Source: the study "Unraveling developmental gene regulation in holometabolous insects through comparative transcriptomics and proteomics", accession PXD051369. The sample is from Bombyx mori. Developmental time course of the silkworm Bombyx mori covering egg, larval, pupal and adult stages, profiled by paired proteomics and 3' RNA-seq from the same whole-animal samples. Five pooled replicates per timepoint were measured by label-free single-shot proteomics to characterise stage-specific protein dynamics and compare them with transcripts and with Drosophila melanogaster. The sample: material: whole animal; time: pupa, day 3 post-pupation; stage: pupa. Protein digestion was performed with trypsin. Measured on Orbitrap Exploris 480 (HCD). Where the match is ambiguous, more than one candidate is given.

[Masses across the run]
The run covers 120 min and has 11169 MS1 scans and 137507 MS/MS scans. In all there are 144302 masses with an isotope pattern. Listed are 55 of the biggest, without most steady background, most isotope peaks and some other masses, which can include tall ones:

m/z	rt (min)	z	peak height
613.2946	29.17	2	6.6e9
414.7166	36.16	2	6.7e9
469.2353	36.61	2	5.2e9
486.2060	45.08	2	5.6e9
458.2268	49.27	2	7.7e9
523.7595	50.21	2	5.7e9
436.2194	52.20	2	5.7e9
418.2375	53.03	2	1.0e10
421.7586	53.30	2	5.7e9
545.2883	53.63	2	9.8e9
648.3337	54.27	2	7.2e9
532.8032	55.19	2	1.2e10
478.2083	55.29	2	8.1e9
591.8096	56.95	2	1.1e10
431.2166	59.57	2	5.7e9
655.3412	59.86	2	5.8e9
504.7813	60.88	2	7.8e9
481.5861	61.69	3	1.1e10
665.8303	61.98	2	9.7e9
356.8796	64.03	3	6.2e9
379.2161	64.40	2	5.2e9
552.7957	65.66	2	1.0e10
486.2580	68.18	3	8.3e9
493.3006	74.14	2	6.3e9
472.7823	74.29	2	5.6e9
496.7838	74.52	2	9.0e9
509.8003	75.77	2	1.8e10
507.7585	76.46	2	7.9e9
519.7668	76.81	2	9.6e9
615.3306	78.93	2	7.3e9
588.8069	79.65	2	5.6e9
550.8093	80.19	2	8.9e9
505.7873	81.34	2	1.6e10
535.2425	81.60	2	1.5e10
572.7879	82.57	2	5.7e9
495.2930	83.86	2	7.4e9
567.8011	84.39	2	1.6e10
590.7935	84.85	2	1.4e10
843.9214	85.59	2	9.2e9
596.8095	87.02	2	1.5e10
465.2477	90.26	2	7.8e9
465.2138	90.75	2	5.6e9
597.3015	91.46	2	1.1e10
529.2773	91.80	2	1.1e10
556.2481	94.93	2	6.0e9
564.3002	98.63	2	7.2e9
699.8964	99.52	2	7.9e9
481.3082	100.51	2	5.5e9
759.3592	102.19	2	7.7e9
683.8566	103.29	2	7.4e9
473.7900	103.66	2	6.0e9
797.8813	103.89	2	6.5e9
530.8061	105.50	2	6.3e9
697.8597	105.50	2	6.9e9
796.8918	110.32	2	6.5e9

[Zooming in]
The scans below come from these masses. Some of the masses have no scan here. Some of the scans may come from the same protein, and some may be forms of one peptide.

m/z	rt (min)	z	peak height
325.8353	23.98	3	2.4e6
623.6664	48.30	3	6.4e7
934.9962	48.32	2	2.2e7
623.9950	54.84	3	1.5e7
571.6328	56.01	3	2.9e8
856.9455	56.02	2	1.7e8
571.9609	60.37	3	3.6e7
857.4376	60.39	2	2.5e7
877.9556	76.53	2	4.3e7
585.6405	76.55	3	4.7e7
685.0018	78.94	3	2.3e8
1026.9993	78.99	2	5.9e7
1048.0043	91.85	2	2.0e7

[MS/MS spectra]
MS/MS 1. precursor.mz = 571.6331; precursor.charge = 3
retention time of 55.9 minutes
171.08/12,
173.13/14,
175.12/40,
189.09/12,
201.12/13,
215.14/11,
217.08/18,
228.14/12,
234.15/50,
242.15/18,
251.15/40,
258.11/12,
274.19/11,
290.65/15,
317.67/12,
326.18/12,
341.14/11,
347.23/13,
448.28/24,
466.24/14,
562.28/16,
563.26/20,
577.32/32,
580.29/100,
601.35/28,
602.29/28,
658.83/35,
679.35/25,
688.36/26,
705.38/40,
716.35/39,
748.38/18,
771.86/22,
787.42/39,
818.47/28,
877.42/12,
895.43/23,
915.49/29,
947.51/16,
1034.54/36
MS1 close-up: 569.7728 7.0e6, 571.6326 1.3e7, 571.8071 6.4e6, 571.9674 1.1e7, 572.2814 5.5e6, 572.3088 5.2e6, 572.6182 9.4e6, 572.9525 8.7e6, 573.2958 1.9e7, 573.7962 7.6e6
Ions assigned: y2 +SK 234.15; y3 +I 347.23; y4 +T 448.28; y5 +E 577.32; y6 +Q 705.38; y7 +L 818.47; y8 +E 947.51; y9 +S 1034.54; b2 +LH 251.15; b4 +TN 466.24; b5 +N 580.29; b5++ 290.65; b6 +V 679.35; b8 +SE 895.43; y6-NH3 688.36; b5-H2O 562.28; b5-NH3 563.26; b7-H2O 748.38; b8-H2O 877.42; int(IS-CO) 173.13; int(SE-CO) 189.09; int(IS) 201.12; int(TI) 215.14; int(SE) 217.08; int(LQ) 242.15; int(QE) 258.11
Assignment: LHTNNVSELQETISK
Posterior probability: 99%
Protein: 30K protein 24 (101735775, H9B457)

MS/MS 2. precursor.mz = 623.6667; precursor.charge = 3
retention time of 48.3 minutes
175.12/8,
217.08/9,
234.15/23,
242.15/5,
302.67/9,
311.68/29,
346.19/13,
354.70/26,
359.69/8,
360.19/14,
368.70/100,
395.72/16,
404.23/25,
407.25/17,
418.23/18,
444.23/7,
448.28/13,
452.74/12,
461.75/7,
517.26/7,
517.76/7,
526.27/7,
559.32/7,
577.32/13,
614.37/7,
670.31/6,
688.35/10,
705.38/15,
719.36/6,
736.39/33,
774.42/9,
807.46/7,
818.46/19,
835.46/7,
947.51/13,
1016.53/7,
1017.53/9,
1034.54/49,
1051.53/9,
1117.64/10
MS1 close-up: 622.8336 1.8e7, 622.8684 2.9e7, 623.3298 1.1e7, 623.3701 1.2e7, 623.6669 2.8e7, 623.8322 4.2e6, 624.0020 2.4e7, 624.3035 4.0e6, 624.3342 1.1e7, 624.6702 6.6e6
Relative to scan 1, this peptide measures about 156.10 Da heavier. Shared peaks include that scan's y2, y4, y5, y6, y7, y8 and y9. Shifted by that mass, divided by the ion's charge: scan 1's b2 to 407.25 (b3 here), b5 to 736.39 (b6 here), b5++ to 368.70 (b6++ here), b6 to 835.46 (b7 here), b8 to 1051.53 (b9 here).
Ions assigned: y2 +SK 234.15; y4 +TI 448.28; y5 +E 577.32; y6 +Q 705.38; y7 +L 818.46; y8 +E 947.51; y9 +S 1034.54; b3 +RLH 407.25; b5++ +TN 311.68; b6 +N 736.39; b6++ 368.70; b7 +V 835.46; b7++ 418.23; b8++ +S 461.75; b9 +E 1051.53; b9++ 526.27; y6-NH3 688.35; y9-H2O 1016.53; b5-H2O++ 302.67; b6-NH3 719.36; b6-H2O++ 359.69; b6-NH3++ 360.19; b8-H2O++ 452.74; b9-H2O++ 517.26; b9-NH3++ 517.76; a7 807.46; int(SE) 217.08; int(LQ) 242.15
Assignment: RLHTNNVSELQETISK
Posterior probability: 99%
Protein: 30K protein 24 (101735775, H9B457)

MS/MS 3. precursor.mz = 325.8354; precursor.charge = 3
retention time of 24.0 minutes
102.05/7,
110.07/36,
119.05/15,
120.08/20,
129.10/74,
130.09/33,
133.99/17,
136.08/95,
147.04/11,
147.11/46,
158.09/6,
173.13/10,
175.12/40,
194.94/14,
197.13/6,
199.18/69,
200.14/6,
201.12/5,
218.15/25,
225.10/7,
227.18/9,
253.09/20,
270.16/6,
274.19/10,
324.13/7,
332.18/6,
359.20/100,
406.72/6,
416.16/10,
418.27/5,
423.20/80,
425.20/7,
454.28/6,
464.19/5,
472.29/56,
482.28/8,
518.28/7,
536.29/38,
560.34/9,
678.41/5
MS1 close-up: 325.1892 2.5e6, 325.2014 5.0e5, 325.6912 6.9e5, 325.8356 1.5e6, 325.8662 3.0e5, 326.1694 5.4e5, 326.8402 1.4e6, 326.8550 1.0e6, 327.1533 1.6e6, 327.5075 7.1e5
Ions assigned: y1 +K 147.11; y2 +A 218.15; y4 +SI 418.27; y6 +AA 560.34; y8++ +DH 406.72; b3 +YDH 416.16; y1-H2O 129.10; y1-NH3 130.09; y2-H2O 200.14; y2-NH3 201.12; int(DHA) 324.13; immonium H 110.07; immonium Y 136.08
Assignment: YDHAASIAK
Posterior probability: 99%
Protein: 30K protein 24 (101735775, H9B457)

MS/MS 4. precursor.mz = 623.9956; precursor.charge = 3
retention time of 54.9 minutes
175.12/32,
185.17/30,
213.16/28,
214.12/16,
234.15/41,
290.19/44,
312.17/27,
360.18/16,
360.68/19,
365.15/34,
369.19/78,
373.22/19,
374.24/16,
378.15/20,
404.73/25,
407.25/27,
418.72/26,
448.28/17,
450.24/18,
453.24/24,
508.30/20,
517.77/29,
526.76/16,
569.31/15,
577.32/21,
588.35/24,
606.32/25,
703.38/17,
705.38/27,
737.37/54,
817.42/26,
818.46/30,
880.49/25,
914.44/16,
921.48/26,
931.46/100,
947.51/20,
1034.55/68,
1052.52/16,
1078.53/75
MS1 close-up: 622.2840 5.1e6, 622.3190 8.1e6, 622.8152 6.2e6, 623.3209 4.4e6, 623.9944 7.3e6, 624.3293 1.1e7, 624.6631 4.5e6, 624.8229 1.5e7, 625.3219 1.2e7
Ions assigned: y2 +SK 234.15; y4 +TI 448.28; y5 +E 577.32; y6 +Q 705.38; y7 +L 818.46; y8 +E 947.51; y9 +S 1034.55; y9++ 517.77; b3 +RLH 407.25; b4 +T 508.30; b5++ +N[Deamidated] 312.17; b6 +N 737.37; b6++ 369.19; b7++ +V 418.72; b9 +SE 1052.52; b9++ 526.76; b6-H2O++ 360.18; b6-NH3++ 360.68; b8-H2O++ 453.24; int(NV) 214.12
Assignment: RLHTN[Deamidated]NVSELQETISK
Posterior probability: 50%
Runners-up: RLHTNN[Deamidated]VSELQETISK, probability 50%
The peaks do not settle the modification site.
Protein: 30K protein 24 (101735775, H9B457)

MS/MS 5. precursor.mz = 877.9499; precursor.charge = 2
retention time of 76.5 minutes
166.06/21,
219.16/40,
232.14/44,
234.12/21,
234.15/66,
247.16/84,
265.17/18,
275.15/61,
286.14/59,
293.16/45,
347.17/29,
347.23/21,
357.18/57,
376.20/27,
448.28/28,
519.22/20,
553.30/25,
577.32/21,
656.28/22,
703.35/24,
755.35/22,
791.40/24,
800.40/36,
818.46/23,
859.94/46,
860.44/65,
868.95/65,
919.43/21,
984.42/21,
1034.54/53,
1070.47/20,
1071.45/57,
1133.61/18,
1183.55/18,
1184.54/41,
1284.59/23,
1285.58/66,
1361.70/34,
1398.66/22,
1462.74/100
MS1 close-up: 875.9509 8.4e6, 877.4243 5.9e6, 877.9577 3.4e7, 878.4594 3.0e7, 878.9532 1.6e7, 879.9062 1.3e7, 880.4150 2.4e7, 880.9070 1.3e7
Relative to scan 1, the neutral mass is about 42.01 Da heavier. The peaks in common include scan 1's y2, y3, y4, y5, y7 and y9. Moved by the same mass: that scan's b2 to 293.16.
Ions assigned: y2 +SK 234.15; y3 +I 347.23; y4 +T 448.28; y5 +E 577.32; y7 +LQ 818.46; y9 +SE 1034.54; y10 +V 1133.61; y12 +NN 1361.70; y13 +T 1462.74; y14++ +H 800.40; b2 +[Acetyl]-LH 293.16; y14-H2O++ 791.40; b2-H2O 275.15; b3-H2O 376.20; b6-H2O 703.35; b8-H2O 919.43; a2 265.17; prec-H2O++ 868.95
Assignment: [Acetyl]-LHTNNVSELQETISK
Posterior probability: 85%
Protein: 30K protein 24 (101735775, H9B457)

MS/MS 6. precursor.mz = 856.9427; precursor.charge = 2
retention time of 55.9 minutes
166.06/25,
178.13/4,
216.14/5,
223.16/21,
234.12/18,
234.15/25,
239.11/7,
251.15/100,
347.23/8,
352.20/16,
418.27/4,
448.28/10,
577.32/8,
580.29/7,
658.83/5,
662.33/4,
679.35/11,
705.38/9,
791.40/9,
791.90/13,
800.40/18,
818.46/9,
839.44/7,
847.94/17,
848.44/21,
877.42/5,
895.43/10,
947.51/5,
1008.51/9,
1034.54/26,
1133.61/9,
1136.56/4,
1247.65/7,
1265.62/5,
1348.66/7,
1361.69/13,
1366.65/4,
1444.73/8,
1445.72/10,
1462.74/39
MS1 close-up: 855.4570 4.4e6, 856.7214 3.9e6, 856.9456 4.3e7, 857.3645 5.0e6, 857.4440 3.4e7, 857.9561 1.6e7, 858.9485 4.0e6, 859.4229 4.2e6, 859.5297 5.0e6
The same neutral mass as scan 1, at another charge and at about the same time. Shared peaks include that scan's b8, y2, y3, y5, y6, y7, y8 and y9.
Ions assigned: y2 +SK 234.15; y3 +I 347.23; y5 +ET 577.32; y6 +Q 705.38; y7 +L 818.46; y8 +E 947.51; y9 +S 1034.54; y10 +V 1133.61; y11 +N 1247.65; y12 +N 1361.69; y13 +T 1462.74; y14++ +H 800.40; b2 +LH 251.15; b3 +T 352.20; b5 +NN 580.29; b6 +V 679.35; b8 +SE 895.43; b9 +L 1008.51; b11 +QE 1265.62; b12 +T 1366.65; y2-H2O 216.14; y13-H2O 1444.73; y13-NH3 1445.72; y14-H2O++ 791.40; y14-NH3++ 791.90; b6-NH3 662.33; b8-H2O 877.42; b12-H2O 1348.66; a2 223.16; prec-H2O++ 847.94; prec-NH3++ 848.44; int(HT) 239.11
Assignment: LHTNNVSELQETISK
Posterior probability: 99%
Protein: 30K protein 24 (101735775, H9B457)

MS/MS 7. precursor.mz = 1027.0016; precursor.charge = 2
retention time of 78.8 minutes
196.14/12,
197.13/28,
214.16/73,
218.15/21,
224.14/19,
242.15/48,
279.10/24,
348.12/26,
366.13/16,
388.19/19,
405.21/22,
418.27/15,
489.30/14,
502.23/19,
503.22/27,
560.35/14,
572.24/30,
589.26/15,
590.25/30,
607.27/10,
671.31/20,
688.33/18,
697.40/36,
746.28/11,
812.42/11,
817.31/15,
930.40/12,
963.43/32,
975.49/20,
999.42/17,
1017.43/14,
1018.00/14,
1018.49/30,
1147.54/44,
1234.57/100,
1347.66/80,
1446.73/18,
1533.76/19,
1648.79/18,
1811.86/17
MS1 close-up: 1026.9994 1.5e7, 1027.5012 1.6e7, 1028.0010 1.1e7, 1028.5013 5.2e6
Ions assigned: y2 +AK 218.15; y4 +SI 418.27; y5 +A 489.30; y7 +HA 697.40; y8 +D 812.42; y9 +Y 975.49; y11 +GD 1147.54; y12 +S 1234.57; y13 +I 1347.66; y14 +V 1446.73; y15 +S 1533.76; y16 +D 1648.79; y17 +Y 1811.86; b2 +QL 242.15; b3 +Y 405.21; b5 +DS 607.27; b2-H2O 224.14; b3-NH3 388.19; b4-H2O 502.23; b4-NH3 503.22; b5-H2O 589.26; b5-NH3 590.25; b6-H2O 688.33; a2 214.16; prec-H2O++ 1018.00; prec-NH3++ 1018.49; int(YD) 279.10; int(YDS-H2O) 348.12; int(YDS) 366.13
Assignment: QLYDSVISGDYDHAASIAK
Posterior probability: 99%
Protein: 30K protein 24 (101735775, H9B457)

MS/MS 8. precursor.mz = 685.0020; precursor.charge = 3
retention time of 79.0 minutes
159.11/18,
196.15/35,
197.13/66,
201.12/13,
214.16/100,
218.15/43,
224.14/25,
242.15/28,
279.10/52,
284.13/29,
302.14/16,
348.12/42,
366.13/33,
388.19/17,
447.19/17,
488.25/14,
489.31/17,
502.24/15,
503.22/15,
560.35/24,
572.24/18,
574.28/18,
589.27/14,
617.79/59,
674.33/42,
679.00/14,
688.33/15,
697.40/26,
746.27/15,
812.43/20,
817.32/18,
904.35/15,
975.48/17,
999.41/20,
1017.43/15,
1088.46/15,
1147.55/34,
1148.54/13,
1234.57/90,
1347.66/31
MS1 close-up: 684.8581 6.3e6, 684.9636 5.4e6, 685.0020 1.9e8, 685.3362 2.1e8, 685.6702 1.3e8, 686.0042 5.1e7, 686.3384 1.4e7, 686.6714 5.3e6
Same neutral mass as scan 7, at another charge and at about the same time. The peaks in common include that scan's y2, y5, y7, y8, y9, y11, y12 and y13.
Ions assigned: y2 +AK 218.15; y5 +ASI 489.31; y6 +A 560.35; y7 +H 697.40; y8 +D 812.43; y9 +Y 975.48; y9++ 488.25; y11 +GD 1147.55; y11++ 574.28; y12 +S 1234.57; y12++ 617.79; y13 +I 1347.66; y13++ 674.33; b2 +QL 242.15; y2-NH3 201.12; b2-H2O 224.14; b3-NH3 388.19; b4-H2O 502.24; b4-NH3 503.22; b5-H2O 589.27; b6-H2O 688.33; a2 214.16; prec-H2O+++ 679.00; int(YD) 279.10; int(DSV-H2O) 284.13; int(DSV) 302.14; int(YDS-H2O) 348.12; int(YDS) 366.13
Assignment: QLYDSVISGDYDHAASIAK
Posterior probability: 99%
Protein: 30K protein 24 (101735775, H9B457)

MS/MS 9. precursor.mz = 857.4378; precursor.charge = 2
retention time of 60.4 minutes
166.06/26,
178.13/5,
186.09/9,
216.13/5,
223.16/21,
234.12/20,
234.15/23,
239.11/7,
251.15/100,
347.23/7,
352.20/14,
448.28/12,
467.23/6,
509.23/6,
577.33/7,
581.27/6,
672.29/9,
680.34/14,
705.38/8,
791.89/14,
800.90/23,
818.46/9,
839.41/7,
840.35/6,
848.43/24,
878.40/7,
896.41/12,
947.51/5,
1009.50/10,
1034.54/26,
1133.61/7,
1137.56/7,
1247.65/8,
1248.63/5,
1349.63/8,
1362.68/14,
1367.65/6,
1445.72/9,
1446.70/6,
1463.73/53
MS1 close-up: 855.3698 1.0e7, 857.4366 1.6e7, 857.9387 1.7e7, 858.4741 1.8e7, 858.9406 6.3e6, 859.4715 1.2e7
Against scan 1, this peptide measures about 0.98 Da heavier. The peaks in common include scan 1's y2, y3, y4, y5, y6, y7, y8 and y9. Moved by the same mass: scan 1's b4 to 467.23, b5 to 581.27, b6 to 680.34, b8 to 896.41.
Ions assigned: y2 +SK 234.15; y3 +I 347.23; y4 +T 448.28; y5 +E 577.33; y6 +Q 705.38; y7 +L 818.46; y8 +E 947.51; y9 +S 1034.54; y10 +V 1133.61; y11 +N 1247.65; y12 +N[Deamidated] 1362.68; y13 +T 1463.73; y14++ +H 800.90; b2 +LH 251.15; b3 +T 352.20; b4 +N[Deamidated] 467.23; b5 +N 581.27; b6 +V 680.34; b8 +SE 896.41; b9 +L 1009.50; b10 +Q 1137.56; b12 +ET 1367.65; y2-H2O 216.13; y13-H2O 1445.72; y13-NH3 1446.70; y14-H2O++ 791.89; b8-H2O 878.40; b12-H2O 1349.63; a2 223.16; prec-H2O++ 848.43; int(HT) 239.11
Assignment: LHTN[Deamidated]NVSELQETISK
Posterior probability: 90%
Runners-up: LHTNN[Deamidated]VSELQETISK, probability 10%
The peaks do not settle the modification site.
Protein: 30K protein 24 (101735775, H9B457)

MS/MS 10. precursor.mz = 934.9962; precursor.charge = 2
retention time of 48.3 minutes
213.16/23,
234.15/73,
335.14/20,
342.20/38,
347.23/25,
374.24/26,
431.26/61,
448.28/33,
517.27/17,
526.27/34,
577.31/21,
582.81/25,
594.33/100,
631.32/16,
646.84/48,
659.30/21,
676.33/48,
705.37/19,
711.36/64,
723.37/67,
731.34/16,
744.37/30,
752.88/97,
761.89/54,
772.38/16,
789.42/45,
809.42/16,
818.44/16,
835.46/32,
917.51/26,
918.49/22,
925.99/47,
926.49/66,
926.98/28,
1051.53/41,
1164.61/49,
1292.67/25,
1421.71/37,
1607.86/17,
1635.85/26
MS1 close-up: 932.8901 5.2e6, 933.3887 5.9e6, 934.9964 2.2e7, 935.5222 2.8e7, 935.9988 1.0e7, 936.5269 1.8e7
Same neutral mass as scan 2, in a different charge state and at about the same time. Shared peaks include scan 2's b7, b9, b9++, y2 and y4.
Ions assigned: y2 +SK 234.15; y3 +I 347.23; y4 +T 448.28; b7 835.46; b9 +SE 1051.53; b9++ 526.27; b10 +L 1164.61; b10++ 582.81; b11 +Q 1292.67; b11++ 646.84; b12 +E 1421.71; b12++ 711.36; b13++ +T 761.89; b14 +I 1635.85; b9-H2O++ 517.27; b13-H2O++ 752.88; b14-H2O++ 809.42; a14 1607.86; prec-H2O++ 925.99; prec-NH3++ 926.49
Assignment: RLHTNNVSELQETISK
Posterior probability: 90%
Protein: 30K protein 24 (101735775, H9B457)

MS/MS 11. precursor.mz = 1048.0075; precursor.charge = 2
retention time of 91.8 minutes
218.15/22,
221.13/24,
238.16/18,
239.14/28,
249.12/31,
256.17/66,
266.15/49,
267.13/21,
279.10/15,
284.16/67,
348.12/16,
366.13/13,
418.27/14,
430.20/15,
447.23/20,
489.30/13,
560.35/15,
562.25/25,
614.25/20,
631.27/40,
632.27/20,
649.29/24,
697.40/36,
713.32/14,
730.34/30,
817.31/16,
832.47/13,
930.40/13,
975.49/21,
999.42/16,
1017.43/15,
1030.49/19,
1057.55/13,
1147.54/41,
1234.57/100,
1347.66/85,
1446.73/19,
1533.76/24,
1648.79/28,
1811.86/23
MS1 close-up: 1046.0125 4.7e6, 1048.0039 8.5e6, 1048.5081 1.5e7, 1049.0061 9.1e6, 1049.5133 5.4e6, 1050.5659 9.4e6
Relative to scan 7, this peptide measures about 42.01 Da heavier. Shared peaks include that scan's y9, y11, y12, y13, y14, y15, y16 and y17. Shifted by that mass: that scan's b2 to 284.16, b5 to 649.29.
Ions assigned: y2 +AK 218.15; y4 +SI 418.27; y5 +A 489.30; y6 +A 560.35; y7 +H 697.40; y9 +YD 975.49; y11 +GD 1147.54; y12 +S 1234.57; y13 +I 1347.66; y14 +V 1446.73; y15 +S 1533.76; y16 +D 1648.79; y17 +Y 1811.86; b2 +[Acetyl]-QL 284.16; b4 +YD 562.25; b5 +S 649.29; b2-H2O 266.15; b2-NH3 267.13; b3-NH3 430.20; b5-H2O 631.27; b6-H2O 730.34; a2 256.17; int(YD) 279.10; int(YDS-H2O) 348.12; int(YDS) 366.13
Assignment: [Acetyl]-QLYDSVISGDYDHAASIAK
Posterior probability: 70%
Protein: 30K protein 24 (101735775, H9B457), if the peptide is right

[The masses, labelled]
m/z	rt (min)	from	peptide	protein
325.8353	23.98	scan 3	YDHAASIAK	30K protein 24 (H9B457)
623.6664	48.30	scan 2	RLHTNNVSELQETISK	30K protein 24 (H9B457)
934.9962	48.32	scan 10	RLHTNNVSELQETISK	30K protein 24 (H9B457)
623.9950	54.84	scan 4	RLHTN[Deamidated]NVSELQETISK (site uncertain)	30K protein 24 (H9B457)
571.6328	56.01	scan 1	LHTNNVSELQETISK	30K protein 24 (H9B457)
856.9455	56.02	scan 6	LHTNNVSELQETISK	30K protein 24 (H9B457)
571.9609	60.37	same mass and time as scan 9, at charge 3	LHTN[Deamidated]NVSELQETISK (site uncertain)	30K protein 24 (H9B457)
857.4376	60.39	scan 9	LHTN[Deamidated]NVSELQETISK (site uncertain)	30K protein 24 (H9B457)
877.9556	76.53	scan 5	[Acetyl]-LHTNNVSELQETISK	30K protein 24 (H9B457)
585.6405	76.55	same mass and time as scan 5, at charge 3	[Acetyl]-LHTNNVSELQETISK	30K protein 24 (H9B457)
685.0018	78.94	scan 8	QLYDSVISGDYDHAASIAK	30K protein 24 (H9B457)
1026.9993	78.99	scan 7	QLYDSVISGDYDHAASIAK	30K protein 24 (H9B457)
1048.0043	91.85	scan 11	[Acetyl]-QLYDSVISGDYDHAASIAK (uncertain)	30K protein 24 (H9B457), if the peptide is right

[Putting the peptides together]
- Scans 1, 2, 3, 4, 5, 6, 7, 8, 9 and 10: 4 peptides of 30K protein 24 (101735775, H9B457). These scans cover residues 23-57 of its 244 residues. Scan 11 may belong here too.